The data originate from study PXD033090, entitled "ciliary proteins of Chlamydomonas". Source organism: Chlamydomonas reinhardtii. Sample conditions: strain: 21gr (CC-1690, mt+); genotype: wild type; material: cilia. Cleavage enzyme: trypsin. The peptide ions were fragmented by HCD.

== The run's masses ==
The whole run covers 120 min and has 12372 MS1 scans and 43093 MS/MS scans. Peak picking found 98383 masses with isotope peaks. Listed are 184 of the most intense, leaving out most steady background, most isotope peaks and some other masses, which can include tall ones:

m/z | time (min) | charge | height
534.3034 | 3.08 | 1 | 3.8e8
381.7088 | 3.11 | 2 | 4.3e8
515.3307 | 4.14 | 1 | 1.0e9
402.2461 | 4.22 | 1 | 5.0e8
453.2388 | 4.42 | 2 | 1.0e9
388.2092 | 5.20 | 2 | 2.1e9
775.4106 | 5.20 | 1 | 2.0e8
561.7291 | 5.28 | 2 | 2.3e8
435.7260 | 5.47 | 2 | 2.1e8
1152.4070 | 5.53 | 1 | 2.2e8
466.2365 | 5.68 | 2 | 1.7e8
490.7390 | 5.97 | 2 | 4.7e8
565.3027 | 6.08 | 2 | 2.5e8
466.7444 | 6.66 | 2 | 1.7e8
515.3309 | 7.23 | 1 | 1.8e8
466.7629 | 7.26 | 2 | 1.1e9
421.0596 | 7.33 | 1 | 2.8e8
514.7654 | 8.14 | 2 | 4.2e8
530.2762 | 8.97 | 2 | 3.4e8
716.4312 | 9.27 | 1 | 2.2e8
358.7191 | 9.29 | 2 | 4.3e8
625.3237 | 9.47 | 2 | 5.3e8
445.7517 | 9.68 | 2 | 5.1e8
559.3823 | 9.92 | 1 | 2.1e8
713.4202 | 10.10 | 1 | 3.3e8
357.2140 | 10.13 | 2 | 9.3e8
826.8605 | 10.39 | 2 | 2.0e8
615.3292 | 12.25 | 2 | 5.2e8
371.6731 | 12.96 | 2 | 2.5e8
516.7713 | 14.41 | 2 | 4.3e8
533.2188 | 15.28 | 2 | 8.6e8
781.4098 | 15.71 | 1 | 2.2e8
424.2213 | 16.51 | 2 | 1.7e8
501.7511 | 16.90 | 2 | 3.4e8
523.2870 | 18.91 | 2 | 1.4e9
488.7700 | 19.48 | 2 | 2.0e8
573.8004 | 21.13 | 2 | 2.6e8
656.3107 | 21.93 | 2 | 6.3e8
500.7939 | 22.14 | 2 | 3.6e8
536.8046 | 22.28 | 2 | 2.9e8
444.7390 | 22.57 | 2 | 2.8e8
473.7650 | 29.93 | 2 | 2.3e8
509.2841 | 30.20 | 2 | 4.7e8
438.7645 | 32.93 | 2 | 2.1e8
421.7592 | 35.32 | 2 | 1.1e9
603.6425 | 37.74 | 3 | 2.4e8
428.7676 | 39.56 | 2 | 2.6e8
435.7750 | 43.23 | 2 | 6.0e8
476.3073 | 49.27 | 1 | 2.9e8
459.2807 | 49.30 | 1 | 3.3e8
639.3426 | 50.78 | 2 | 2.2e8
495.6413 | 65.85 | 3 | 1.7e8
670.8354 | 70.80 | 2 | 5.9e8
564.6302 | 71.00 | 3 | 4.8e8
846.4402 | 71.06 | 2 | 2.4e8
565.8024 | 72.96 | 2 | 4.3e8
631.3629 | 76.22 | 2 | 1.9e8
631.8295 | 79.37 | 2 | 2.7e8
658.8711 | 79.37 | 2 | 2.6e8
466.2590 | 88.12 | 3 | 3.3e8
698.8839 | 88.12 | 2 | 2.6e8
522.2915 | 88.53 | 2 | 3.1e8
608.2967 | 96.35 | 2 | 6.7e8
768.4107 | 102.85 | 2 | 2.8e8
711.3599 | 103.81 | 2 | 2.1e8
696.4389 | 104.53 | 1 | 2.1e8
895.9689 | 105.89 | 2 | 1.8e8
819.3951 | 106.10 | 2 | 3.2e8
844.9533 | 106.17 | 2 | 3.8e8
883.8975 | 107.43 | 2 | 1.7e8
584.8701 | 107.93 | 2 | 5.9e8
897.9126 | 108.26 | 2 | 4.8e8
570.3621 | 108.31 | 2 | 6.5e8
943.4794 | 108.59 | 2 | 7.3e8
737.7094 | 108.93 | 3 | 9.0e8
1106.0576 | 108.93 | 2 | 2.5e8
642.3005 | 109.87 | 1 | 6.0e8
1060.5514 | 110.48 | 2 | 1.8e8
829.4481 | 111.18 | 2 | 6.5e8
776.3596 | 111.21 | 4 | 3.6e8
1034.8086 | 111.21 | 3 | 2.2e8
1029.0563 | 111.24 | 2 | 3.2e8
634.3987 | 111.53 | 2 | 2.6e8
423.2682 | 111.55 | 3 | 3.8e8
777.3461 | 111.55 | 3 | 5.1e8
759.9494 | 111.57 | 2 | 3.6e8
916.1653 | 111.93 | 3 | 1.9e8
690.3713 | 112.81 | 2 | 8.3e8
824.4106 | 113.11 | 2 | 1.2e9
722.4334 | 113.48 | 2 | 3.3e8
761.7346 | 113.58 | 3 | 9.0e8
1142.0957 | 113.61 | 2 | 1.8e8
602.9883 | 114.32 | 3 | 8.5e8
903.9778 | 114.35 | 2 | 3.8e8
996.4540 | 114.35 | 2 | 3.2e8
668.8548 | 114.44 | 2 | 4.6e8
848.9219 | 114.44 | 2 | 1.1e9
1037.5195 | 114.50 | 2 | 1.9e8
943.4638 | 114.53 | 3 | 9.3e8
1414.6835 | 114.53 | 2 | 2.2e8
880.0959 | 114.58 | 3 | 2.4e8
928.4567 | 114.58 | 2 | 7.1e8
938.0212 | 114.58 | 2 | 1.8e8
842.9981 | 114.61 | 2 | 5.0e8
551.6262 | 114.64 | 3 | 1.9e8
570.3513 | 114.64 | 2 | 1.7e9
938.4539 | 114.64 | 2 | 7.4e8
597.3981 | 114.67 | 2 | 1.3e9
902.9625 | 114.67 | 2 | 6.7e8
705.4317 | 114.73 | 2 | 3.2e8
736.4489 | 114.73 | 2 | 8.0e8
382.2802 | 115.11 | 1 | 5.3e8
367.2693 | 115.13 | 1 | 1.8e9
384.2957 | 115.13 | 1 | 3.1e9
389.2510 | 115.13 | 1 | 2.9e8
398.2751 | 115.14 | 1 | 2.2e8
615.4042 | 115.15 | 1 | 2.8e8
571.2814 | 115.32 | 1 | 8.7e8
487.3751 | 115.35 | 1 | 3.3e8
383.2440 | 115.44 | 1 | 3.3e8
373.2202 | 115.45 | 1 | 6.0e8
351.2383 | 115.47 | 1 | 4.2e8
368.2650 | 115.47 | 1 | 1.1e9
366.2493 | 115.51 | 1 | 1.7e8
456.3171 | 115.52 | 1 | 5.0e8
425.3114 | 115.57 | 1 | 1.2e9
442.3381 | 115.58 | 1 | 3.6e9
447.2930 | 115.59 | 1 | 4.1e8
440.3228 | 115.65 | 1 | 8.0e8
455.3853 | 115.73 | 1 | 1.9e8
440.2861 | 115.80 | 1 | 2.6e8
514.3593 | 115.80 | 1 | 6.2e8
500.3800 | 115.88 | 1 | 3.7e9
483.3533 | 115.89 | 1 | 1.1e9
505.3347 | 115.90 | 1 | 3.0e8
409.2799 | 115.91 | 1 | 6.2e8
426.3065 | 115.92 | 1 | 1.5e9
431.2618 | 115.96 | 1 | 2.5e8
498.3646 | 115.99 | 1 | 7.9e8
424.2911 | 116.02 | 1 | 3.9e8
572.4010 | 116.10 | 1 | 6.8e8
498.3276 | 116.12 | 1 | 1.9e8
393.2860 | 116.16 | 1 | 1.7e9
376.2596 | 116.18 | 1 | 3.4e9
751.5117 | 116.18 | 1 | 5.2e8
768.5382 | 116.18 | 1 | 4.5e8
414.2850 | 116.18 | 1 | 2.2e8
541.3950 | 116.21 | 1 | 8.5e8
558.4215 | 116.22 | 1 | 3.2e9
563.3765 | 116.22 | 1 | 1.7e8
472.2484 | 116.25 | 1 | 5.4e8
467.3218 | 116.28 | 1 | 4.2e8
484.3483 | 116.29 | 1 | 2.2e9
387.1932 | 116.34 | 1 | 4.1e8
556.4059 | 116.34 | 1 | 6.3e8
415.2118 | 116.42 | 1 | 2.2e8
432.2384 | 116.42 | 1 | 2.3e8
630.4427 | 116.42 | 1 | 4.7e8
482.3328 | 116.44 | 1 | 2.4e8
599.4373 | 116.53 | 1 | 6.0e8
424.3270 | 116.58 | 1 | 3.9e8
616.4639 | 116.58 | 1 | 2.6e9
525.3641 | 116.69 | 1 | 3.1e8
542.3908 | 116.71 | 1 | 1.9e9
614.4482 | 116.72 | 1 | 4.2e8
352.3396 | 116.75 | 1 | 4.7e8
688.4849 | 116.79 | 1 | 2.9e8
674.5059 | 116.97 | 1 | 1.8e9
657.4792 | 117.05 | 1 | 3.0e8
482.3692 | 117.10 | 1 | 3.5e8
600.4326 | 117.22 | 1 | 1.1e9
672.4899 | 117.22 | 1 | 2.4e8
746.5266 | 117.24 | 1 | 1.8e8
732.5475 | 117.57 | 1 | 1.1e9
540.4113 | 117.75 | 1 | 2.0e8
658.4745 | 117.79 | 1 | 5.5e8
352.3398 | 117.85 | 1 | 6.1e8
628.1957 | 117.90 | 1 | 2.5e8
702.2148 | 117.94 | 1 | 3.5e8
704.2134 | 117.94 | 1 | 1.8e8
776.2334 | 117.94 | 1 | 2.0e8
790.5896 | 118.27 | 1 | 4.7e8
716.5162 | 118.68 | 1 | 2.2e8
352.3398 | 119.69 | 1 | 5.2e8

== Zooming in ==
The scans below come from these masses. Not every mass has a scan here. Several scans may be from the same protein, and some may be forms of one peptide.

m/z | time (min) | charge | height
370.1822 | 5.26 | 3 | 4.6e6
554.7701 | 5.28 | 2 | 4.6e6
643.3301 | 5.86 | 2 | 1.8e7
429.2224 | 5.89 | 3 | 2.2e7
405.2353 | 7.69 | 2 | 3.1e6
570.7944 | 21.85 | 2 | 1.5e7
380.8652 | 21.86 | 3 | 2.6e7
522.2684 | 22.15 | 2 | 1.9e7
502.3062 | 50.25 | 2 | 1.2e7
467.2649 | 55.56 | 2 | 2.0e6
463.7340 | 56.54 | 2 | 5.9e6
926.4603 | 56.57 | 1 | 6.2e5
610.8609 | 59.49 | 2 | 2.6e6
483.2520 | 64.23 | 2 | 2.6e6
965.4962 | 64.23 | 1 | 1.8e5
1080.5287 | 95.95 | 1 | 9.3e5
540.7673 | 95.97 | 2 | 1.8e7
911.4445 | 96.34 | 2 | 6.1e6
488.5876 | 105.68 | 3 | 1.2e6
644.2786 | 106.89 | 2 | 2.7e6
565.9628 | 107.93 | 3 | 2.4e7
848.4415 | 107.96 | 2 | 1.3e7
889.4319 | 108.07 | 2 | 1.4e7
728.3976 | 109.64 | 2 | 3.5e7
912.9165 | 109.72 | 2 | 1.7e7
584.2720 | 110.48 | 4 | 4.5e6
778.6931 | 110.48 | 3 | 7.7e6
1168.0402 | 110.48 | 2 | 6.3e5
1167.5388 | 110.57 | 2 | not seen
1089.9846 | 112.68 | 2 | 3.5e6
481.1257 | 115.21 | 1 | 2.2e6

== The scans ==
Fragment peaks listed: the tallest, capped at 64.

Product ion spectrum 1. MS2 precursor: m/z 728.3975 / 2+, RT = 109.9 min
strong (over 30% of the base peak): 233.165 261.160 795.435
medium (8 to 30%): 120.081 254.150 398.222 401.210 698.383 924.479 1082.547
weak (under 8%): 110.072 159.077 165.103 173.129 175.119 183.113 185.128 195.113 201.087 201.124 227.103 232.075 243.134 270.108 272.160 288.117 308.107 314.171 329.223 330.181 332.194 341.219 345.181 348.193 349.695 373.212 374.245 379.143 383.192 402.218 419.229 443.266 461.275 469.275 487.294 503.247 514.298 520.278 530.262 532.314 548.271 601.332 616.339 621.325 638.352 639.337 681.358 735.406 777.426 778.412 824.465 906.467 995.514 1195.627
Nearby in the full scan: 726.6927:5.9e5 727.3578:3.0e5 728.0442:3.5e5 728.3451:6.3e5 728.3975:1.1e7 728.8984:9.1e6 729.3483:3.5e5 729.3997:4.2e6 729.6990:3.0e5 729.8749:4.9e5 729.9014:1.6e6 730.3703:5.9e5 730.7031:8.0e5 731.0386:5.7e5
Interpreted peaks:
| m/z | ion |
|---|---|
| 120.08 | imm. F |
| 159.08 | internal-SA |
| 173.13 | internal-LS-CO |
| 175.12 | y1+ |
| 183.11 | internal-LS-H2O |
| 195.11 | internal-PP |
| 201.09 | internal-AE |
| 201.12 | internal-LS |
| 227.10 | internal-EP |
| 233.17 | a2+ |
| 243.13 | internal-LE |
| 254.15 | internal-LSA-H2O |
| 261.16 | b2+ |
| 270.11 | internal-SAE-H2O |
| 272.16 | internal-LSA |
| 288.12 | internal-SAE |
| 330.18 | internal-FLS-H2O |
| 348.19 | internal-FLS |
| 349.70 | y6++ |
| 374.25 | b3+ |
| 398.22 | y7++ |
| 419.23 | internal-FLSA |
| 443.27 | b4-H2O+ |
| 461.28 | b4+ |
| 514.30 | b5-H2O+ |
| 532.31 | b5+ |
| 601.33 | y5+ |
| 621.33 | internal-PPPSLE |
| 681.36 | y6-NH3+ |
| 698.38 | y6+ |
| 777.43 | y7-H2O+ |
| 778.41 | y7-NH3+ |
| 795.44 | y7+ |
| 906.47 | y8-H2O+ |
| 924.48 | y8+ |
| 995.51 | y9+ |
| 1082.55 | y10+ |
| 1195.63 | y11+ |
Sequences that fit: {"LFLSAEPPPSLER": "confident, 99%"}
From: Dynein beta chain, flagellar outer arm (ODA4, Q39565)

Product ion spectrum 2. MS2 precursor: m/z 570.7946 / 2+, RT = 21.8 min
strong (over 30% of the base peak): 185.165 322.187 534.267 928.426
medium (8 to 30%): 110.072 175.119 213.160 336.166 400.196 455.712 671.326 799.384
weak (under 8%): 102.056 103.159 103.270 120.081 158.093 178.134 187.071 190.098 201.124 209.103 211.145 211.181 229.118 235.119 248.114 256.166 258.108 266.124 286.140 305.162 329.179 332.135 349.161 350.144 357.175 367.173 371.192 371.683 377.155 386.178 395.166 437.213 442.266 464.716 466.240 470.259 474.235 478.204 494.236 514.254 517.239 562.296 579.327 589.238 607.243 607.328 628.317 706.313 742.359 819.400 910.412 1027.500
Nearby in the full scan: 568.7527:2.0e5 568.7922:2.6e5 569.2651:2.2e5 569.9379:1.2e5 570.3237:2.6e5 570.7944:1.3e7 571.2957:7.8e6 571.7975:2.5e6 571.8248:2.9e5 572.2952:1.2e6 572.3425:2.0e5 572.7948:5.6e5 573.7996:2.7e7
Interpreted peaks:
| m/z | ion |
|---|---|
| 102.06 | imm. E |
| 110.07 | imm. H |
| 120.08 | imm. F |
| 158.09 | y1-NH3+ |
| 175.12 | y1+ |
| 185.17 | a2+ |
| 187.07 | internal-EG |
| 201.12 | internal-VE-CO |
| 209.10 | internal-AH |
| 213.16 | b2+ |
| 229.12 | internal-VE |
| 235.12 | internal-HP |
| 258.11 | internal-EGA |
| 266.12 | internal-GAH |
| 286.14 | internal-VEG |
| 305.16 | y2-NH3+ |
| 322.19 | y2+ |
| 336.17 | y5++ |
| 350.14 | internal-HPD |
| 357.18 | internal-VEGA |
| 371.68 | y6++ |
| 395.17 | internal-EGAH |
| 400.20 | y7++ |
| 437.21 | y3+ |
| 442.27 | a5+ |
| 455.71 | y8-H2O++ |
| 464.72 | y8++ |
| 470.26 | b5+ |
| 514.25 | y9++ |
| 517.24 | y4-NH3+ |
| 534.27 | y4+ |
| 671.33 | y5+ |
| 742.36 | y6+ |
| 799.38 | y7+ |
| 819.40 | b8+ |
| 910.41 | y8-H2O+ |
| 928.43 | y8+ |
| 1027.50 | y9+ |
Sequences that fit: {"LVEGAHPDFR": "confident, 99%"}
From: Dynein beta chain, flagellar outer arm (ODA4, Q39565)

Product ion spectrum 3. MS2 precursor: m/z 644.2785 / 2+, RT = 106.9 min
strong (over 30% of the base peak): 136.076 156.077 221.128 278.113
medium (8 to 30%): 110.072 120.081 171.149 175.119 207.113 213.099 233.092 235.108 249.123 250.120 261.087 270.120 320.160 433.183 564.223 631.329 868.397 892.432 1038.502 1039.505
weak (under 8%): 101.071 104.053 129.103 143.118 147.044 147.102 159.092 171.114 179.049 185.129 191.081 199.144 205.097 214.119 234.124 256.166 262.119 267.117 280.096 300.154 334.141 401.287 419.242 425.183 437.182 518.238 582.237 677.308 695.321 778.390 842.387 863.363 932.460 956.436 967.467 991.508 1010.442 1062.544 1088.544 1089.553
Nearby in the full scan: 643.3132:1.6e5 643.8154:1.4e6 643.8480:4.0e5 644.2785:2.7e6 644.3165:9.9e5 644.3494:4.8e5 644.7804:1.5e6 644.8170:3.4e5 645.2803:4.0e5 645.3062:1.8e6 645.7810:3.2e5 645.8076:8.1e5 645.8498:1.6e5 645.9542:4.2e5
Interpreted peaks:
| m/z | ion |
|---|---|
| 104.05 | imm. M |
| 110.07 | imm. H |
| 120.08 | imm. F |
| 136.08 | imm. Y |
| 156.08 | y1+ |
| 205.10 | internal-FG |
| 213.10 | y2+ |
| 234.12 | internal-NF-CO |
| 250.12 | a2+ |
| 261.09 | b2-NH3+ |
| 262.12 | internal-NF |
| 270.12 | y3+ |
| 278.11 | b2+ |
| 300.15 | internal-GEI |
| 334.14 | internal-FGE |
| 425.18 | b3+ |
| 433.18 | y4+ |
| 564.22 | y5+ |
| 677.31 | y6+ |
| 863.36 | y8+ |
| 1010.44 | y9+ |
Sequences that fit: {"YNFGEIMYGGH": "confident, 99%"}
From: Dynein beta chain, flagellar outer arm (ODA4, Q39565)

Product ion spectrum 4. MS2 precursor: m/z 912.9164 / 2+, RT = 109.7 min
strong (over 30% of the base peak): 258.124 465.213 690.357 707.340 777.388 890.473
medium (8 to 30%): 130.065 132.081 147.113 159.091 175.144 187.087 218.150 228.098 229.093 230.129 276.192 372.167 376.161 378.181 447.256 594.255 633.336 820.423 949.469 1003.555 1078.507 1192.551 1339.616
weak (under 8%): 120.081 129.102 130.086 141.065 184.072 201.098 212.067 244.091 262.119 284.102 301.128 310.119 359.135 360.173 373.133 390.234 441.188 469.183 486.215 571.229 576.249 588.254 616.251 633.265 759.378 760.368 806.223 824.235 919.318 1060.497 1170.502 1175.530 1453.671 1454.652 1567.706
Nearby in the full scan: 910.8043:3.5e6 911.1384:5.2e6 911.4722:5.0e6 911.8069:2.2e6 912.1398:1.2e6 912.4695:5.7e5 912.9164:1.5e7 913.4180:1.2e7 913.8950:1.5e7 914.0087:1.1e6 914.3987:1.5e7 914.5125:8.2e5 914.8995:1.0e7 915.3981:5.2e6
Interpreted peaks:
| m/z | ion |
|---|---|
| 120.08 | imm. F |
| 129.10 | y1-H2O+ |
| 130.09 | y1-NH3+ |
| 147.11 | y1+ |
| 159.09 | imm. W |
| 201.10 | internal-NN-CO |
| 218.15 | y2+ |
| 229.09 | internal-NN |
| 230.13 | a2+ |
| 244.09 | internal-NE |
| 258.12 | b2+ |
| 262.12 | internal-NF |
| 301.13 | internal-WN |
| 372.17 | b3+ |
| 373.13 | internal-NEE |
| 376.16 | internal-NNF |
| 378.18 | y3+ |
| 465.21 | y4+ |
| 469.18 | b4-NH3+ |
| 486.22 | b4+ |
| 576.25 | y5-H2O+ |
| 594.26 | y5+ |
| 616.25 | b5-NH3+ |
| 707.34 | y6+ |
| 820.42 | y7+ |
| 949.47 | y8+ |
| 1060.50 | y9-H2O+ |
| 1078.51 | y9+ |
| 1175.53 | y10-NH3+ |
| 1192.55 | y10+ |
| 1339.62 | y11+ |
| 1453.67 | y12+ |
| 1567.71 | y13+ |
Sequences that fit: {"AWNNFNEEILESC(cam)AK": "confident, 99%"}
From: Dynein beta chain, flagellar outer arm (ODA4, Q39565)

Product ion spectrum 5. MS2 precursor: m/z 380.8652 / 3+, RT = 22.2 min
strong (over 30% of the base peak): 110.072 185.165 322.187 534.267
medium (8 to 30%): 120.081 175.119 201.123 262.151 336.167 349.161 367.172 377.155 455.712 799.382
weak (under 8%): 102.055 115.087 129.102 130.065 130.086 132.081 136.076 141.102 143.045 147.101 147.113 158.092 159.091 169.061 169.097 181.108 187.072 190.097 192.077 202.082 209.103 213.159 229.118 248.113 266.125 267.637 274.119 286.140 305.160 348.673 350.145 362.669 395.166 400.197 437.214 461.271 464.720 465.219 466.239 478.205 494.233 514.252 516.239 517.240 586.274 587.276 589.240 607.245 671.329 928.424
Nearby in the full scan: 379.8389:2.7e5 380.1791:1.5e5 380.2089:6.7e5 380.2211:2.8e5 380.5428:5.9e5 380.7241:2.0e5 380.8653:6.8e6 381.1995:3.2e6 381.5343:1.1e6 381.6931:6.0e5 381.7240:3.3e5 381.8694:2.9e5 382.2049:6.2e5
Same neutral mass as scan 2, at another charge and at about the same time. The peaks in common include that scan's y4+, y5+, y5++, y7+, y7++, y8+, y8++ and y9++.
Interpreted peaks:
| m/z | ion |
|---|---|
| 102.06 | imm. E |
| 110.07 | imm. H |
| 120.08 | imm. F |
| 158.09 | y1-NH3+ |
| 169.06 | internal-EG-H2O |
| 175.12 | y1+ |
| 181.11 | internal-AH-CO |
| 185.17 | a2+ |
| 187.07 | internal-EG |
| 201.12 | internal-VE-CO |
| 209.10 | internal-AH |
| 213.16 | b2+ |
| 229.12 | internal-VE |
| 266.13 | internal-GAH |
| 267.64 | y4++ |
| 286.14 | internal-VEG |
| 305.16 | y2-NH3+ |
| 322.19 | y2+ |
| 336.17 | y5++ |
| 350.15 | internal-HPD |
| 395.17 | internal-EGAH |
| 400.20 | y7++ |
| 437.21 | y3+ |
| 455.71 | y8-H2O++ |
| 464.72 | y8++ |
| 465.22 | y8++ isotope |
| 514.25 | y9++ |
| 517.24 | y4-NH3+ |
| 534.27 | y4+ |
| 671.33 | y5+ |
| 799.38 | y7+ |
| 928.42 | y8+ |
Sequences that fit: {"LVEGAHPDFR": "confident, 99%"}
From: Dynein beta chain, flagellar outer arm (ODA4, Q39565)

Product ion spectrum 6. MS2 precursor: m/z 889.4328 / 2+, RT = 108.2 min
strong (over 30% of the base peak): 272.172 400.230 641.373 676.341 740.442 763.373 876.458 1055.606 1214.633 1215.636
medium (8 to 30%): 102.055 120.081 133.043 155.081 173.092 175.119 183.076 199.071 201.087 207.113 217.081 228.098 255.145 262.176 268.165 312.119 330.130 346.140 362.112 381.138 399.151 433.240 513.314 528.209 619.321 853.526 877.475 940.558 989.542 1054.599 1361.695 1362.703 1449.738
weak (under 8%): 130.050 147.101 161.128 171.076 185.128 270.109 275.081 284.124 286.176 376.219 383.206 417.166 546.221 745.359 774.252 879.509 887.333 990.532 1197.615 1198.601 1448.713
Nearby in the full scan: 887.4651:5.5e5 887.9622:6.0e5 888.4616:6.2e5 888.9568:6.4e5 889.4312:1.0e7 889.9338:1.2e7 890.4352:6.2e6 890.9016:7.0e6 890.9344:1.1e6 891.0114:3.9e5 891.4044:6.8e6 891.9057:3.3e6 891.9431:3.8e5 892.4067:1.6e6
Interpreted peaks:
| m/z | ion |
|---|---|
| 102.06 | a1+ |
| 120.08 | imm. F |
| 133.04 | imm. C(cam) |
| 173.09 | a2+ |
| 175.12 | y1+ |
| 183.08 | b2-H2O+ |
| 199.07 | internal-ES-H2O |
| 201.09 | b2+ |
| 217.08 | internal-ES |
| 255.15 | y2-NH3+ |
| 272.17 | y2+ |
| 275.08 | internal-C(cam)N |
| 312.12 | b3-H2O+ |
| 330.13 | b3+ |
| 362.11 | internal-C(cam)NS |
| 383.21 | y3-NH3+ |
| 399.15 | b4-H2O+ |
| 400.23 | y3+ |
| 417.17 | b4+ |
| 513.31 | y4+ |
| 546.22 | b5-H2O+ |
| 641.37 | y5+ |
| 740.44 | y6+ |
| 853.53 | y7+ |
| 940.56 | y8+ |
| 1054.60 | y9+ |
| 1055.61 | y9+ isotope |
| 1197.62 | y10-NH3+ |
| 1214.63 | y10+ |
| 1215.64 | y10+ isotope |
| 1361.70 | y11+ |
Sequences that fit: {"EAESFC(cam)NSLVQLQPR": "confident, 99%"}
From: Dynein beta chain, flagellar outer arm (ODA4, Q39565)

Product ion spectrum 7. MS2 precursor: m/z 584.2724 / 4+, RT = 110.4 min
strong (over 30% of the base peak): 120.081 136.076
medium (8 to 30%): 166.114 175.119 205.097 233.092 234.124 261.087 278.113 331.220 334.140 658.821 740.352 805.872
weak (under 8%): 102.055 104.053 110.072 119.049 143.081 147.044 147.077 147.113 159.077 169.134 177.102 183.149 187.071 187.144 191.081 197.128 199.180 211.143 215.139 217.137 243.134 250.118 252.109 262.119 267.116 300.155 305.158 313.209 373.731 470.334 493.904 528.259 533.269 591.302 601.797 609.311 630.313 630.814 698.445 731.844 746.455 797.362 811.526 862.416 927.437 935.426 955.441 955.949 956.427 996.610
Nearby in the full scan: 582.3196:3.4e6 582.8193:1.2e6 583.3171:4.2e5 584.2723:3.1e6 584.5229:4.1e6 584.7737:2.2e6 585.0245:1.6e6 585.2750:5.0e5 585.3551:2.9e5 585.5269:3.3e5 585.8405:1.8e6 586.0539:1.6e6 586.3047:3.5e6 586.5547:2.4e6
Interpreted peaks:
| m/z | ion |
|---|---|
| 102.06 | imm. E |
| 104.05 | imm. M |
| 110.07 | imm. H |
| 120.08 | imm. F |
| 136.08 | imm. Y |
| 159.08 | internal-GE-CO |
| 166.11 | y2++ |
| 175.12 | y1+ |
| 177.10 | internal-FG-CO |
| 187.07 | internal-GE |
| 205.10 | internal-FG |
| 215.14 | internal-EI-CO |
| 234.12 | internal-NF-CO |
| 243.13 | internal-EI |
| 250.12 | a2+ |
| 252.11 | internal-GGH |
| 261.09 | b2-NH3+ |
| 262.12 | internal-NF |
| 278.11 | b2+ |
| 300.16 | internal-GEI |
| 305.16 | y4++ |
| 313.21 | y2-H2O+ |
| 331.22 | y2+ |
| 334.14 | internal-FGE |
| 493.90 | y12+++ |
| 533.27 | y8++ |
| 591.30 | y4-H2O+ |
| 601.80 | y9++ |
| 609.31 | y4+ |
| 630.31 | y10++ |
| 630.81 | y10++ isotope |
| 658.82 | y11++ |
| 731.84 | y12-NH3++ |
| 740.35 | y12++ |
| 797.36 | b14-NH3++ |
| 805.87 | b14++ |
| 862.42 | y14++ |
| 935.43 | y7-NH3+ |
| 955.44 | y16++ |
| 955.95 | y16++ isotope |
Sequences that fit: {"YNFGEIMYGGHIVEDYDRR": "confident, 99%"}
From: Dynein beta chain, flagellar outer arm (ODA4, Q39565)

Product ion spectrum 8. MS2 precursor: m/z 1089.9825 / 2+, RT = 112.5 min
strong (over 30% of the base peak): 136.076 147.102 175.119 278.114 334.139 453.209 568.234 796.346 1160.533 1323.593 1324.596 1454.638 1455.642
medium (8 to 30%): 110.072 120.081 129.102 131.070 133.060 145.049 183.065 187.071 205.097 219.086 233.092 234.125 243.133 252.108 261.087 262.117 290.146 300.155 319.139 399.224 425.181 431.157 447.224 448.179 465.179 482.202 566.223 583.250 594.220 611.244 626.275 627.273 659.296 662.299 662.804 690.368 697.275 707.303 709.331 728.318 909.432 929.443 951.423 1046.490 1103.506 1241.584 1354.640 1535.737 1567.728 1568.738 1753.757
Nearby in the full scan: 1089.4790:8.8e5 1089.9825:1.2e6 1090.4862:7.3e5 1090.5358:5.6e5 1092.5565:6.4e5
Interpreted peaks:
| m/z | ion |
|---|---|
| 110.07 | imm. H |
| 120.08 | imm. F |
| 136.08 | imm. Y |
| 175.12 | y1+ |
| 187.07 | internal-GE |
| 205.10 | internal-FG |
| 234.13 | internal-NF-CO |
| 243.13 | internal-EI |
| 252.11 | internal-GGH |
| 261.09 | b2-NH3+ |
| 262.12 | internal-NF |
| 278.11 | b2+ |
| 290.15 | y2+ |
| 300.16 | internal-GEI |
| 319.14 | internal-NFG |
| 334.14 | internal-FGE |
| 425.18 | b3+ |
| 447.22 | internal-FGEI |
| 448.18 | internal-NFGE |
| 453.21 | y3+ |
| 465.18 | b4-NH3+ |
| 482.20 | b4+ |
| 568.23 | y4+ |
| 583.25 | a5+ |
| 594.22 | b5-NH3+ |
| 611.24 | b5+ |
| 662.30 | y11++ |
| 662.80 | y11++ isotope |
| 697.28 | y5+ |
| 707.30 | b6-NH3+ |
| 796.35 | y6+ |
| 909.43 | y7+ |
| 1046.49 | y8+ |
| 1103.51 | y9+ |
| 1160.53 | y10+ |
| 1323.59 | y11+ |
| 1324.60 | y11+ isotope |
| 1454.64 | y12+ |
| 1455.64 | y12+ isotope |
| 1567.73 | y13+ |
| 1568.74 | y13+ isotope |
Sequences that fit: {"YNFGEIMYGGHIVEDYDR with an M+1 precursor": "confident, 99%"}
From: Dynein beta chain, flagellar outer arm (ODA4, Q39565)

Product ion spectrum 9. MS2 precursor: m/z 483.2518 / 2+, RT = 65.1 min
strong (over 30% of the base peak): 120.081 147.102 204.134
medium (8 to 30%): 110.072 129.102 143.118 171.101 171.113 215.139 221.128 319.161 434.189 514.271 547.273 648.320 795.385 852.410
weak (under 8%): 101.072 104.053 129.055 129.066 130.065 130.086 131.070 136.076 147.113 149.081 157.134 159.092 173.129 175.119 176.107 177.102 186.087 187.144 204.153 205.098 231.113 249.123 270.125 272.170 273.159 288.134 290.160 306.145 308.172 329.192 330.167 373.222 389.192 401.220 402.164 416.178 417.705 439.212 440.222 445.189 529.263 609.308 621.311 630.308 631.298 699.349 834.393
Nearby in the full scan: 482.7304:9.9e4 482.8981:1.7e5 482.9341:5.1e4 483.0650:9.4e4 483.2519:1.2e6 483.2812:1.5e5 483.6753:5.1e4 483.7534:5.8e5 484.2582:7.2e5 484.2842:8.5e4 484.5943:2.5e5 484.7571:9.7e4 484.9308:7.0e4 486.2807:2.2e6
Interpreted peaks:
| m/z | ion |
|---|---|
| 120.08 | imm. F |
| 129.10 | y1-H2O+ |
| 130.09 | y1-NH3+ |
| 143.12 | a2+ |
| 147.11 | y1+ |
| 171.11 | b2+ |
| 177.10 | internal-GF-CO |
| 187.14 | internal-TL-CO |
| 204.13 | y2+ |
| 205.10 | internal-GF |
| 215.14 | internal-TL |
| 221.13 | internal-FT-CO |
| 231.11 | internal-FT-H2O |
| 249.12 | internal-FT |
| 288.13 | internal-GFT-H2O |
| 306.15 | internal-GFT |
| 319.16 | y3+ |
| 330.17 | internal-TLD |
| 389.19 | y7-H2O++ |
| 401.22 | b4-H2O+ |
| 416.18 | y4-H2O+ |
| 417.71 | y8-H2O++ |
| 434.19 | y4+ |
| 529.26 | y5-H2O+ |
| 547.27 | y5+ |
| 630.31 | y6-H2O+ |
| 631.30 | y6-NH3+ |
| 648.32 | y6+ |
| 795.39 | y7+ |
| 834.39 | y8-H2O+ |
| 852.41 | y8+ |
Sequences that fit: {"LGFTLDN(deam)GK": "confident, 99%"}
From: Dynein beta chain, flagellar outer arm (ODA4, Q39565)

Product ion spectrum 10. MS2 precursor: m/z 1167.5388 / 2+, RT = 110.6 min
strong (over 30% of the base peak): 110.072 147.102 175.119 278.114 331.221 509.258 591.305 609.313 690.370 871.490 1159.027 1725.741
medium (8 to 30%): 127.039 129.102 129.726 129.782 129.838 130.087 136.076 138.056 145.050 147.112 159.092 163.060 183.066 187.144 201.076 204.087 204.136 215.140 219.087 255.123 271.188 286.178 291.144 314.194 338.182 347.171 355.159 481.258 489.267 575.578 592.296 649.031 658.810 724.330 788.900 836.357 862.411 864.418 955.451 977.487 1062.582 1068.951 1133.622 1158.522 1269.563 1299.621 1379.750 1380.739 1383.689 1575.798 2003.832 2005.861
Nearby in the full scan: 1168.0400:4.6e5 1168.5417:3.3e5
Same neutral mass as scan 7, at another charge and at about the same time. Recurring here: that scan's b2+, y1+, y2+, y4+, y11++, y14++ and y16++.
Interpreted peaks:
| m/z | ion |
|---|---|
| 110.07 | imm. H |
| 136.08 | imm. Y |
| 175.12 | y1+ |
| 278.11 | b2+ |
| 314.19 | y2-NH3+ |
| 331.22 | y2+ |
| 591.31 | y4-H2O+ |
| 609.31 | y4+ |
| 658.81 | y11++ |
| 724.33 | b6+ |
| 836.36 | y6-NH3+ |
| 862.41 | y14++ |
| 955.45 | y16++ |
| 1158.52 | precursor-H2O++ |
| 1159.03 | precursor-NH3++ |
| 1299.62 | y11-NH3+ |
| 1725.74 | b15+ |
| 2003.83 | b17+ |
Sequences that fit: {"YNFGEIMYGGHIVEDYDRR": "probable, 90%"}
From: Dynein beta chain, flagellar outer arm (ODA4, Q39565)

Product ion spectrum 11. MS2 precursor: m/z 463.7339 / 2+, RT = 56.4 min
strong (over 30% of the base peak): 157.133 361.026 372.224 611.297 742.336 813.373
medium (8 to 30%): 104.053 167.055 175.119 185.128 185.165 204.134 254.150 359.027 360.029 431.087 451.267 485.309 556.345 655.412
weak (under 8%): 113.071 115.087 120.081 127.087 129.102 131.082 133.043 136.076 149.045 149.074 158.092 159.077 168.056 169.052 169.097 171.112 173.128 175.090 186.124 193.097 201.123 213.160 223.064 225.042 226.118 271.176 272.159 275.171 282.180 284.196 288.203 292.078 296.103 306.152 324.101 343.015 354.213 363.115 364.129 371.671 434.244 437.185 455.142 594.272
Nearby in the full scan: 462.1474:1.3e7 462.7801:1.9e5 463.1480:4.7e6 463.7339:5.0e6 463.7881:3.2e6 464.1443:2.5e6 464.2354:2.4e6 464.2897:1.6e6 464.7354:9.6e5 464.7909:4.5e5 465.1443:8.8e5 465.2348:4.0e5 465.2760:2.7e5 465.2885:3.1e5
Interpreted peaks:
| m/z | ion |
|---|---|
| 104.05 | imm. M |
| 133.04 | imm. C(cam) |
| 136.08 | imm. Y |
| 157.13 | a2+ |
| 158.09 | y1-NH3+ |
| 175.12 | y1+ |
| 185.13 | b2+ |
| 271.18 | y2-NH3+ |
| 288.20 | y2+ |
| 306.15 | y4++ |
| 363.12 | internal-AMC(cam) |
| 371.67 | y5++ |
| 434.24 | y3-NH3+ |
| 437.19 | internal-C(cam)YL |
| 451.27 | y3+ |
| 455.14 | internal-MC(cam)Y |
| 594.27 | y4-NH3+ |
| 611.30 | y4+ |
| 742.34 | y5+ |
| 813.37 | y6+ |
Sequences that fit: {"LAMC(cam)YLR": "confident, 99%"}
From: Dynein beta chain, flagellar outer arm (ODA4, Q39565)

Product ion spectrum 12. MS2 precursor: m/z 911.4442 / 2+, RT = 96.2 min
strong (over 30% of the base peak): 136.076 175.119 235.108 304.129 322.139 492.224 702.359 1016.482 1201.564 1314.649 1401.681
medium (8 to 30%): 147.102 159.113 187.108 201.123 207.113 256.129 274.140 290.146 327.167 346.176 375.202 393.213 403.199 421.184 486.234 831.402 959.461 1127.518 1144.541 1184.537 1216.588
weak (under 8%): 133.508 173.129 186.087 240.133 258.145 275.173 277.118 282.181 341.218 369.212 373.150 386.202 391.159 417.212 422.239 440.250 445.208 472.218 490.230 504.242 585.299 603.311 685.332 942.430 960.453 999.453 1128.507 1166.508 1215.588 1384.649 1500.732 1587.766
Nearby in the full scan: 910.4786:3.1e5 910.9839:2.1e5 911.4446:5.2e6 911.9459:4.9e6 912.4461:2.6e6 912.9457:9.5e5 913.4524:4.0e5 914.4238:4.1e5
Interpreted peaks:
| m/z | ion |
|---|---|
| 136.08 | imm. Y |
| 159.11 | internal-SV-CO |
| 173.13 | internal-SL-CO |
| 175.12 | y1+ |
| 186.09 | internal-GQ |
| 187.11 | internal-SV |
| 201.12 | internal-SL |
| 207.11 | a2+ |
| 235.11 | b2+ |
| 240.13 | internal-ASV-H2O |
| 256.13 | internal-SVS-H2O |
| 258.15 | internal-ASV |
| 274.14 | internal-SVS |
| 282.18 | internal-PIA |
| 290.15 | y2+ |
| 304.13 | b3-H2O+ |
| 322.14 | b3+ |
| 386.20 | internal-SLGQ |
| 403.20 | b4-H2O+ |
| 421.18 | y3+ |
| 490.23 | b5-H2O+ |
| 492.22 | y4+ |
| 603.31 | b6-H2O+ |
| 685.33 | y6-NH3+ |
| 702.36 | y6+ |
| 831.40 | y7+ |
| 942.43 | y8-NH3+ |
| 959.46 | y8+ |
| 999.45 | y9-NH3+ |
| 1016.48 | y9+ |
| 1127.52 | y10-NH3+ |
| 1144.54 | y10+ |
| 1184.54 | y11-NH3+ |
| 1201.56 | y11+ |
| 1314.65 | y12+ |
| 1587.77 | y15+ |
Sequences that fit: {"YASVSLGQGQEPIAMDR": "confident, 99%"}
From: Dynein beta chain, flagellar outer arm (ODA4, Q39565)

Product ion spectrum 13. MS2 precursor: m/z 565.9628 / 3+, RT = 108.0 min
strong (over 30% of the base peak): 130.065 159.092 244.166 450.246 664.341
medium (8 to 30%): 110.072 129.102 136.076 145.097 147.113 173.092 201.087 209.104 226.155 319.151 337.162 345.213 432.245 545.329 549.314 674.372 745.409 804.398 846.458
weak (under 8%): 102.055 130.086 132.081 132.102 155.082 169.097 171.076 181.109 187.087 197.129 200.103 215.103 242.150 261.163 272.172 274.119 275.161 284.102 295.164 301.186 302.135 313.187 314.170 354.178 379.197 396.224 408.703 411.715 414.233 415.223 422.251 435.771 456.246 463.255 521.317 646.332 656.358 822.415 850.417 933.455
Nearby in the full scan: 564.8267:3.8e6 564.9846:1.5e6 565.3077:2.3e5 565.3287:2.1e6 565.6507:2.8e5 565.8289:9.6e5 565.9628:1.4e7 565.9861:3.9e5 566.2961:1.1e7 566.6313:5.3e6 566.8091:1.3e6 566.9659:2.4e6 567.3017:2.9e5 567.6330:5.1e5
Interpreted peaks:
| m/z | ion |
|---|---|
| 102.06 | imm. E |
| 110.07 | imm. H |
| 129.10 | y1-H2O+ |
| 130.09 | y1-NH3+ |
| 145.10 | internal-TA-CO |
| 147.11 | y1+ |
| 155.08 | internal-TA-H2O |
| 159.09 | imm. W |
| 173.09 | internal-TA |
| 181.11 | a2+ |
| 200.10 | internal-AQ |
| 201.09 | internal-AE |
| 209.10 | b2+ |
| 215.10 | internal-VD |
| 226.16 | y2-H2O+ |
| 242.15 | internal-QL |
| 244.17 | y2+ |
| 275.16 | b5++ |
| 302.14 | internal-TAE |
| 313.19 | internal-AQL |
| 314.17 | internal-AEL |
| 319.15 | b3-H2O+ |
| 337.16 | b3+ |
| 345.21 | y3+ |
| 414.23 | y4-H2O+ |
| 415.22 | y4-NH3+ |
| 422.25 | a4+ |
| 432.25 | y4+ |
| 450.25 | b4+ |
| 456.25 | internal-QLVD |
| 521.32 | a5+ |
| 545.33 | y5+ |
| 549.31 | b5+ |
| 646.33 | b6-H2O+ |
| 656.36 | y6-H2O+ |
| 664.34 | b6+ |
| 674.37 | y6+ |
| 745.41 | y7+ |
| 846.46 | y8+ |
| 850.42 | b7+ |
| 933.46 | b8-H2O+ |
Sequences that fit: {"HAQLVDWTAELSTPK": "confident, 99%"}
From: Dynein beta chain, flagellar outer arm (ODA4, Q39565)

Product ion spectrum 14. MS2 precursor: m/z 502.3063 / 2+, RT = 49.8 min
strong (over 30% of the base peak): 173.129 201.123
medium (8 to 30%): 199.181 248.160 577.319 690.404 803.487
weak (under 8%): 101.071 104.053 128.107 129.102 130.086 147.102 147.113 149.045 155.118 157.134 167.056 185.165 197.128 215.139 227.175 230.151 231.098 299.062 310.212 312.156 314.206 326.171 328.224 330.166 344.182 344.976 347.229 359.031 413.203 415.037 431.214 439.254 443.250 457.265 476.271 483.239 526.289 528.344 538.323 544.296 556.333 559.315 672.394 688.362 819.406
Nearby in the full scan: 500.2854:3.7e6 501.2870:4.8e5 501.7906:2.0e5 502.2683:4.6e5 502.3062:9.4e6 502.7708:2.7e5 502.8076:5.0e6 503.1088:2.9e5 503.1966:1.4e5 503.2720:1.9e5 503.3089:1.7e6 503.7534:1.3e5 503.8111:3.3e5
Interpreted peaks:
| m/z | ion |
|---|---|
| 129.10 | y1-H2O+ |
| 130.09 | y1-NH3+ |
| 147.11 | y1+ |
| 173.13 | a2+ |
| 197.13 | internal-IT-H2O |
| 199.18 | internal-II-CO |
| 201.12 | b2+ |
| 215.14 | internal-IT |
| 227.18 | internal-II |
| 230.15 | y2-H2O+ |
| 231.10 | internal-TE |
| 248.16 | y2+ |
| 310.21 | internal-IIT-H2O |
| 312.16 | internal-TEV-H2O |
| 314.21 | b3+ |
| 326.17 | internal-ITE-H2O |
| 328.22 | internal-IIT |
| 330.17 | internal-TEV |
| 344.18 | internal-ITE |
| 347.23 | y3+ |
| 431.21 | internal-TEVT |
| 443.25 | internal-ITEV |
| 457.27 | internal-IITE |
| 476.27 | y4+ |
| 528.34 | b5+ |
| 577.32 | y5+ |
| 672.39 | y6-H2O+ |
| 690.40 | y6+ |
| 803.49 | y7+ |
Sequences that fit: {"TVIITEVTK": "confident, 99%"}
From: Dynein beta chain, flagellar outer arm (ODA4, Q39565)

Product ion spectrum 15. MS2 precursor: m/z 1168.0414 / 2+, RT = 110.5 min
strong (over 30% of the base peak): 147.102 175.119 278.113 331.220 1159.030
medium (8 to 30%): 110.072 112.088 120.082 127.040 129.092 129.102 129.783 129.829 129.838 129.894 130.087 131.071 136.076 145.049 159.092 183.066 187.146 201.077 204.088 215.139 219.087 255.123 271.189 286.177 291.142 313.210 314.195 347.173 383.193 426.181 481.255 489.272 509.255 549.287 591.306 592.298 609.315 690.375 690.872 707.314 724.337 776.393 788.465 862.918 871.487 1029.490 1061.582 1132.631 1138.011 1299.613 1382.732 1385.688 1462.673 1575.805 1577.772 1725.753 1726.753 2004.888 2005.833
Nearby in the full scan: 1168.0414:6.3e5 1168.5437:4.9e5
Interpreted peaks:
| m/z | ion |
|---|---|
| 110.07 | imm. H |
| 112.09 | imm. R-NH3 |
| 120.08 | imm. F |
| 136.08 | imm. Y |
| 175.12 | y1+ |
| 278.11 | b2+ |
| 313.21 | y2-H2O+ |
| 314.20 | y2-NH3+ |
| 331.22 | y2+ |
| 591.31 | y4-H2O+ |
| 609.32 | y4+ |
| 707.31 | b6-NH3+ |
| 724.34 | b6+ |
| 1159.03 | precursor-NH3++ |
| 1299.61 | y11-NH3+ |
| 1462.67 | y12-NH3+ |
| 1725.75 | b15+ |
| 1726.75 | b15+ isotope |
Sequences that fit: {"YNFGEIMYGGHIVEDYDRR with an M+1 precursor": "probable, 90%"}
From: Dynein beta chain, flagellar outer arm (ODA4, Q39565)

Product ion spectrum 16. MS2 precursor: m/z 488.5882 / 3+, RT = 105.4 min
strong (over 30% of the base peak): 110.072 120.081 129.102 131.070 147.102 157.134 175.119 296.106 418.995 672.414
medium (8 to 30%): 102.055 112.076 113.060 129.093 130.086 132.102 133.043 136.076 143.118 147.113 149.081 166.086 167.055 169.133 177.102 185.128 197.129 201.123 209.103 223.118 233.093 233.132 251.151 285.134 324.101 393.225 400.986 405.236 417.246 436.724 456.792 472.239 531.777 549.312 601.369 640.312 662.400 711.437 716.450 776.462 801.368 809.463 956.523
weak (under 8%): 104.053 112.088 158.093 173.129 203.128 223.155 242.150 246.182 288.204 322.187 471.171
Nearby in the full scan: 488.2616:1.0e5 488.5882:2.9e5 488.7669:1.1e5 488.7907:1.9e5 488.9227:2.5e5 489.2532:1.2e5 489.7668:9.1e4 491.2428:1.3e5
Interpreted peaks:
| m/z | ion |
|---|---|
| 102.06 | imm. E |
| 110.07 | imm. H |
| 112.09 | imm. R-NH3 |
| 120.08 | imm. F |
| 133.04 | imm. C(cam) |
| 136.08 | imm. Y |
| 157.13 | a2+ |
| 158.09 | y1-NH3+ |
| 175.12 | y1+ |
| 185.13 | b2+ |
| 393.23 | internal-HAAL |
| 405.24 | y7++ |
| 417.25 | y3+ |
| 471.17 | internal-C(cam)YF |
| 601.37 | y5+ |
| 640.31 | y10++ |
| 672.41 | y6+ |
| 809.46 | y7+ |
| 956.52 | y8+ |
Sequences that fit: {"ALC(cam)YFHAALLER": "confident, 99%"}
From: Dynein beta chain, flagellar outer arm (ODA4, Q39565)

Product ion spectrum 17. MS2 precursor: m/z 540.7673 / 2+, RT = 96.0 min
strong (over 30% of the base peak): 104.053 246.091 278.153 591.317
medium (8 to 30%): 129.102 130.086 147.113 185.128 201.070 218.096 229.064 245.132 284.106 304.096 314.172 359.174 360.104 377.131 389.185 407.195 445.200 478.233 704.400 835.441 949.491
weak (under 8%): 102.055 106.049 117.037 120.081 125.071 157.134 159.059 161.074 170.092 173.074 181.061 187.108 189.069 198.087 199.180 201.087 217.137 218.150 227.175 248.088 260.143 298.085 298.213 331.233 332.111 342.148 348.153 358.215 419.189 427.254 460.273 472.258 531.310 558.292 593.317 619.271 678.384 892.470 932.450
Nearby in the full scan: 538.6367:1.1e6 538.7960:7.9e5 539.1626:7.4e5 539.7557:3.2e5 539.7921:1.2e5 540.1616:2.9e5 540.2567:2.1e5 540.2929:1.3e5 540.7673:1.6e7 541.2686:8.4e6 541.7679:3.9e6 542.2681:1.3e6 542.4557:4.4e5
Interpreted peaks:
| m/z | ion |
|---|---|
| 102.06 | imm. E |
| 104.05 | imm. M |
| 129.10 | y1-H2O+ |
| 130.09 | y1-NH3+ |
| 147.11 | y1+ |
| 157.13 | internal-LA-CO |
| 185.13 | internal-LA |
| 199.18 | internal-LL-CO |
| 201.09 | internal-AE |
| 217.14 | internal-ML-CO |
| 218.10 | a2+ |
| 227.18 | internal-LL |
| 229.06 | b2-NH3+ |
| 245.13 | internal-ML |
| 246.09 | b2+ |
| 260.14 | y2-H2O+ |
| 278.15 | y2+ |
| 298.21 | internal-LLA |
| 314.17 | internal-LAE |
| 358.22 | internal-MLL |
| 359.17 | internal-NML |
| 360.10 | b3-NH3+ |
| 377.13 | b3+ |
| 389.19 | y3-H2O+ |
| 407.20 | y3+ |
| 427.25 | internal-LLAE |
| 472.26 | internal-NMLL |
| 478.23 | y4+ |
| 591.32 | y5+ |
| 704.40 | y6+ |
| 835.44 | y7+ |
| 932.45 | y8-NH3+ |
| 949.49 | y8+ |
Sequences that fit: {"MNMLLAEMK": "confident, 99%"}
From: Dynein beta chain, flagellar outer arm (ODA4, Q39565)

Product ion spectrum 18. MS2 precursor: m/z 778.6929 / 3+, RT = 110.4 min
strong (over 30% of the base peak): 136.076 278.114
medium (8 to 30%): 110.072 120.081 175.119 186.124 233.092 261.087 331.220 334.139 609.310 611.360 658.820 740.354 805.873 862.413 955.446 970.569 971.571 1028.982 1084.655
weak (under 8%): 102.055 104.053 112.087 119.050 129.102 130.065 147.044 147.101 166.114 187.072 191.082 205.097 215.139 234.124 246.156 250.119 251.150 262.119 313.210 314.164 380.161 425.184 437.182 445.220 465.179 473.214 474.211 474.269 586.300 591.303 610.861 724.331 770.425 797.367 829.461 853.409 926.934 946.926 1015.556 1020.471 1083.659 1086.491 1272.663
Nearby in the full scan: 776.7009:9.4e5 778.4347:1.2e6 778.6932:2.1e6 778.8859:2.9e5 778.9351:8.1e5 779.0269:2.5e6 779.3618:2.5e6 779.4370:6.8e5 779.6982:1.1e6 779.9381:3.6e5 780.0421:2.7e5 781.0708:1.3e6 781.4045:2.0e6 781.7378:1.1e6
Same neutral mass as scan 7, in a different charge state and at about the same time. Shared peaks include that scan's y1+, y2+, y2++, y4+, y11++, y12++, y14++ and y16++.
Interpreted peaks:
| m/z | ion |
|---|---|
| 102.06 | imm. E |
| 104.05 | imm. M |
| 110.07 | imm. H |
| 112.09 | imm. R-NH3 |
| 120.08 | imm. F |
| 136.08 | imm. Y |
| 166.11 | y2++ |
| 175.12 | y1+ |
| 187.07 | internal-GE |
| 205.10 | internal-FG |
| 234.12 | internal-NF-CO |
| 250.12 | a2+ |
| 251.15 | internal-HI |
| 261.09 | b2-NH3+ |
| 262.12 | internal-NF |
| 278.11 | b2+ |
| 313.21 | y2-H2O+ |
| 331.22 | y2+ |
| 334.14 | internal-FGE |
| 425.18 | b3+ |
| 465.18 | b4-NH3+ |
| 591.30 | y4-H2O+ |
| 609.31 | y4+ |
| 658.82 | y11++ |
| 724.33 | b6+ |
| 740.35 | y12++ |
| 805.87 | b14++ |
| 853.41 | y14-H2O++ |
| 862.41 | y14++ |
| 926.93 | y15++ |
| 946.93 | y16-NH3++ |
| 955.45 | y16++ |
| 1020.47 | y17-NH3++ |
| 1028.98 | y17++ |
Sequences that fit: {"YNFGEIMYGGHIVEDYDRR": "confident, 99%"}
From: Dynein beta chain, flagellar outer arm (ODA4, Q39565)

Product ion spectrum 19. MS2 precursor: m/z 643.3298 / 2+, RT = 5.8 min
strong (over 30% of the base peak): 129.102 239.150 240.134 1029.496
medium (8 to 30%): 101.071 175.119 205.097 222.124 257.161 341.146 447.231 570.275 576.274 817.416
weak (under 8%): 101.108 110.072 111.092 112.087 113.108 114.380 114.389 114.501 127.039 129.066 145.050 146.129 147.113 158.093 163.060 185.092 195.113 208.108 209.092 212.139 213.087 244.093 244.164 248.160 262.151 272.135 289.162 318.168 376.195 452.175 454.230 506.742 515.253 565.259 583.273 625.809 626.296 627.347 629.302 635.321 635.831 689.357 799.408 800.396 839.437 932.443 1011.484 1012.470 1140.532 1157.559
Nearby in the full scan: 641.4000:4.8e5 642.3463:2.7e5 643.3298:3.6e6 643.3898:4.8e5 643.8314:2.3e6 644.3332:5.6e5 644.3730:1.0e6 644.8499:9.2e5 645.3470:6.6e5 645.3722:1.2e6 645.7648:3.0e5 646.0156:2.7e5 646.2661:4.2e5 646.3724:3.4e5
Interpreted peaks:
| m/z | ion |
|---|---|
| 101.07 | imm. Q |
| 101.11 | a1+ |
| 112.09 | imm. R-NH3 |
| 158.09 | y1-NH3+ |
| 175.12 | y1+ |
| 185.09 | internal-PD-CO |
| 213.09 | internal-PD |
| 239.15 | b2-H2O+ |
| 240.13 | b2-NH3+ |
| 244.09 | internal-DQ |
| 257.16 | b2+ |
| 262.15 | y2+ |
| 341.15 | internal-QPD |
| 376.20 | y3+ |
| 447.23 | y4+ |
| 454.23 | internal-PDQI |
| 506.74 | y9-NH3++ |
| 515.25 | y9++ |
| 570.28 | y10-H2O++ |
| 576.27 | y5+ |
| 583.27 | internal-PDQIE |
| 689.36 | y6+ |
| 799.41 | y7-H2O+ |
| 800.40 | y7-NH3+ |
| 817.42 | y7+ |
| 932.44 | y8+ |
| 1011.48 | y9-H2O+ |
| 1012.47 | y9-NH3+ |
| 1029.50 | y9+ |
| 1140.53 | y10-NH3+ |
| 1157.56 | y10+ |
Sequences that fit: {"KQPDQIEANSR": "confident, 99%"}
From: Dynein beta chain, flagellar outer arm (ODA4, Q39565)

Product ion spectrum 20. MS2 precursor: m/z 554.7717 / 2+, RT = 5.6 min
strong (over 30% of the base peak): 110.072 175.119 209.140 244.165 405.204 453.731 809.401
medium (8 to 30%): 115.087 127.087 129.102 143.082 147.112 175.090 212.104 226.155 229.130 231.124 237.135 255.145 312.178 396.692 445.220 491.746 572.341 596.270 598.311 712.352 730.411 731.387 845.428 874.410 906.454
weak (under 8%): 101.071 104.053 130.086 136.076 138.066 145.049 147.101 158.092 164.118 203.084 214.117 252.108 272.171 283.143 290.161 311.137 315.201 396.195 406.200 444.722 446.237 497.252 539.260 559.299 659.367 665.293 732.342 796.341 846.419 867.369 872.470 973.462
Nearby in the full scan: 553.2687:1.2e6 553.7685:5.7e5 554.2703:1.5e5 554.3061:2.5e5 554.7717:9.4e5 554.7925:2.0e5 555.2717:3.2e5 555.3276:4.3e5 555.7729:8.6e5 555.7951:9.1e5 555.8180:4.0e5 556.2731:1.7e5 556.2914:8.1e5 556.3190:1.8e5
Interpreted peaks:
| m/z | ion |
|---|---|
| 104.05 | imm. M |
| 110.07 | imm. H |
| 158.09 | y1-NH3+ |
| 175.09 | a2+ |
| 175.12 | y1+ |
| 203.08 | b2+ |
| 212.10 | internal-PN |
| 252.11 | internal-NH |
| 312.18 | y2+ |
| 396.20 | y7-H2O++ |
| 396.69 | y7-NH3++ |
| 405.20 | y7++ |
| 444.72 | y8-H2O++ |
| 445.22 | y8-NH3++ |
| 453.73 | y8++ |
| 598.31 | y5+ |
| 712.35 | y6+ |
| 809.40 | y7+ |
| 906.45 | y8+ |
Sequences that fit: {"AMPPNTANHR": "confident, 99%"}
From: Dynein beta chain, flagellar outer arm (ODA4, Q39565)

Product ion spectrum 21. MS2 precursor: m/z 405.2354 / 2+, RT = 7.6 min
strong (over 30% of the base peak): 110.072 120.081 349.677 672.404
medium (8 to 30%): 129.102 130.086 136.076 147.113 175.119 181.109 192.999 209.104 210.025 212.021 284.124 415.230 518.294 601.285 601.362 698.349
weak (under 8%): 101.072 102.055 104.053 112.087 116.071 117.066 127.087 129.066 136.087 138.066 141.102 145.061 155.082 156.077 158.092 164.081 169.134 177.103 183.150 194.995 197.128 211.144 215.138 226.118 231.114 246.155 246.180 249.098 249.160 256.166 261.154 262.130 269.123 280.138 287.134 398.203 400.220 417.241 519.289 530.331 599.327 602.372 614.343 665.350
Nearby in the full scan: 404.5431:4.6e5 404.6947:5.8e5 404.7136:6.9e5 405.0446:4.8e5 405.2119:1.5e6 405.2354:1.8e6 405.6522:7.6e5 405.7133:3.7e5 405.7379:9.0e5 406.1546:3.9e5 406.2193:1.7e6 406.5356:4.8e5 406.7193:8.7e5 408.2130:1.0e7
Compared with scan 16, the neutral mass is about 654.29 Da lighter. The peaks in common include scan 16's y1+, y3+, y5+ and y6+.
Interpreted peaks:
| m/z | ion |
|---|---|
| 102.06 | imm. E |
| 110.07 | imm. H |
| 112.09 | imm. R-NH3 |
| 158.09 | y1-NH3+ |
| 175.12 | y1+ |
| 181.11 | a2+ |
| 209.10 | b2+ |
| 256.17 | internal-AAL |
| 262.13 | b3-H2O+ |
| 280.14 | b3+ |
| 287.13 | y2-NH3+ |
| 400.22 | y3-NH3+ |
| 417.24 | y3+ |
| 530.33 | y4+ |
| 601.36 | y5+ |
| 672.40 | y6+ |
Sequences that fit: {"HAALLER": "confident, 98%"}
From: Dynein beta chain, flagellar outer arm (ODA4, Q39565)

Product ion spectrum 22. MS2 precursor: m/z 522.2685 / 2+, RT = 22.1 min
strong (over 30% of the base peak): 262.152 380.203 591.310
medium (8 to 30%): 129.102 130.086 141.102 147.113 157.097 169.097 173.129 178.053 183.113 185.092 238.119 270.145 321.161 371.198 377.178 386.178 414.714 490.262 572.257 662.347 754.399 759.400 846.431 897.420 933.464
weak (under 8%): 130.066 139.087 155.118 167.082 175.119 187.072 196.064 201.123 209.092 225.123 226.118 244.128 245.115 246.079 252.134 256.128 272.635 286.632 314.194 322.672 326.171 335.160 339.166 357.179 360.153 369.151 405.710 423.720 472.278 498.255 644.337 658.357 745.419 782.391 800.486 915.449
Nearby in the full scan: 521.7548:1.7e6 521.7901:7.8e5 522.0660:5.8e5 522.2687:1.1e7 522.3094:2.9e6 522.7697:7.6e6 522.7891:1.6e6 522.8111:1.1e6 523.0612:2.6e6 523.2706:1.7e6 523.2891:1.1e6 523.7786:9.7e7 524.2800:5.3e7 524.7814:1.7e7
Interpreted peaks:
| m/z | ion |
|---|---|
| 129.10 | y1-H2O+ |
| 130.09 | y1-NH3+ |
| 147.11 | y1+ |
| 244.13 | y2-H2O+ |
| 245.12 | y2-NH3+ |
| 286.63 | b4++ |
| 335.16 | b5++ |
| 369.15 | b3-NH3+ |
| 386.18 | b3+ |
| 472.28 | y4+ |
| 572.26 | b4+ |
| 658.36 | y5+ |
| 754.40 | a6+ |
| 782.39 | b6+ |
| 897.42 | b7+ |
Sequences that fit: {"RNDWPLDK": "confident, 99%"}
From: Dynein beta chain, flagellar outer arm (ODA4, Q39565)

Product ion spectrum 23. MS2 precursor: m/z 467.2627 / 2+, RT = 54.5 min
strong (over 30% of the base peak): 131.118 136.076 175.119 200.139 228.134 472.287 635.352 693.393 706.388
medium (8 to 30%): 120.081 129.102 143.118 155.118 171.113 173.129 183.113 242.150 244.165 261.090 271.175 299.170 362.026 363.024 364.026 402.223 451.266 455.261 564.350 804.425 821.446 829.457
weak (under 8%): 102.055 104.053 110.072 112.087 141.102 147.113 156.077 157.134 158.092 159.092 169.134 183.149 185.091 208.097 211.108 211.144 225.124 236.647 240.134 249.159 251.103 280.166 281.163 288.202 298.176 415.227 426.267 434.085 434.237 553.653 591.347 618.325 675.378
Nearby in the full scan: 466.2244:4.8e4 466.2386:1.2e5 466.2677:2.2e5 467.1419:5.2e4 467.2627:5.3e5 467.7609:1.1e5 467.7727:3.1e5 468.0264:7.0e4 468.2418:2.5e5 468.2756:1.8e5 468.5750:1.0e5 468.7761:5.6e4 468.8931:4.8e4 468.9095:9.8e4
Interpreted peaks:
| m/z | ion |
|---|---|
| 112.09 | imm. R-NH3 |
| 136.08 | imm. Y |
| 158.09 | y1-NH3+ |
| 175.12 | y1+ |
| 185.09 | internal-PS |
| 200.14 | a2+ |
| 211.11 | b2-NH3+ |
| 228.13 | b2+ |
| 236.65 | y4++ |
| 271.18 | a3+ |
| 280.17 | internal-PSL-H2O |
| 281.16 | b3-H2O+ |
| 288.20 | y2+ |
| 298.18 | internal-PSL |
| 299.17 | b3+ |
| 455.26 | y4-NH3+ |
| 472.29 | y4+ |
| 618.33 | y5-NH3+ |
| 635.35 | y5+ |
| 706.39 | y6+ |
Sequences that fit: {"NLAYPSLR": "confident, 98%"}
From: Dynein beta chain, flagellar outer arm (ODA4, Q39565)

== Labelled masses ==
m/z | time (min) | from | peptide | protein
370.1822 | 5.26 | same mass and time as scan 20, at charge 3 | AMPPNTANHR | ODA4
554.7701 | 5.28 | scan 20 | AMPPNTANHR | ODA4
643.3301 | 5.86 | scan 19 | KQPDQIEANSR | ODA4
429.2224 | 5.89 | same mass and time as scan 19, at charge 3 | KQPDQIEANSR | ODA4
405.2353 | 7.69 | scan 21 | HAALLER | ODA4
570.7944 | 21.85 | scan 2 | LVEGAHPDFR | ODA4
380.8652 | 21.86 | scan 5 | LVEGAHPDFR | ODA4
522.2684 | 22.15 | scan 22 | RNDWPLDK | ODA4
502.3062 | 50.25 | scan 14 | TVIITEVTK | ODA4
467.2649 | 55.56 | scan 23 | NLAYPSLR | ODA4
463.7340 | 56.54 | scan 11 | LAMC(cam)YLR | ODA4
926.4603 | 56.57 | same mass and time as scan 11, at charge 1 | LAMC(cam)YLR | ODA4
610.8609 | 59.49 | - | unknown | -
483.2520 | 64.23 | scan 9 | LGFTLDN(deam)GK | ODA4
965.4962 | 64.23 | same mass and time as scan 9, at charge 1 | LGFTLDN(deam)GK | ODA4
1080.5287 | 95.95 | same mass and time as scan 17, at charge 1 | MNMLLAEMK | ODA4
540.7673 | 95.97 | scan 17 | MNMLLAEMK | ODA4
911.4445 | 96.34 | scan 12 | YASVSLGQGQEPIAMDR | ODA4
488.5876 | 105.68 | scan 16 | ALC(cam)YFHAALLER | ODA4
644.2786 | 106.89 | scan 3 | YNFGEIMYGGH | ODA4
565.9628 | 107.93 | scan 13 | HAQLVDWTAELSTPK | ODA4
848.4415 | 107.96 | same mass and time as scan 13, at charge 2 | HAQLVDWTAELSTPK | ODA4
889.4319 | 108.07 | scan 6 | EAESFC(cam)NSLVQLQPR | ODA4
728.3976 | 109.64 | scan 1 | LFLSAEPPPSLER | ODA4
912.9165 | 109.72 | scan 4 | AWNNFNEEILESC(cam)AK | ODA4
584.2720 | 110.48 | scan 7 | YNFGEIMYGGHIVEDYDRR | ODA4
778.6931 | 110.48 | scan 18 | YNFGEIMYGGHIVEDYDRR | ODA4
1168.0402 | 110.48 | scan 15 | YNFGEIMYGGHIVEDYDRR with an M+1 precursor | ODA4
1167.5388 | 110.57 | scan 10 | YNFGEIMYGGHIVEDYDRR | ODA4
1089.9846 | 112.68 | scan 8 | YNFGEIMYGGHIVEDYDR with an M+1 precursor | ODA4
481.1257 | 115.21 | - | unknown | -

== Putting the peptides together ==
- Scans 1, 2, 3, 4, 5, 6, 7, 8, 9, 10, 11, 12, 13, 14, 15, 16, 17, 18, 19, 20, 21, 22 and 23: 19 peptides of Dynein beta chain, flagellar outer arm (ODA4, Q39565). These scans cover residues 3991-4016, 4050-4072, 4100-4114, 4124-4135, 4187-4212, 4230-4239, 4271-4285, 4343-4351, 4389-4396, 4409-4423 and 4447-4474 of its 4568 residues.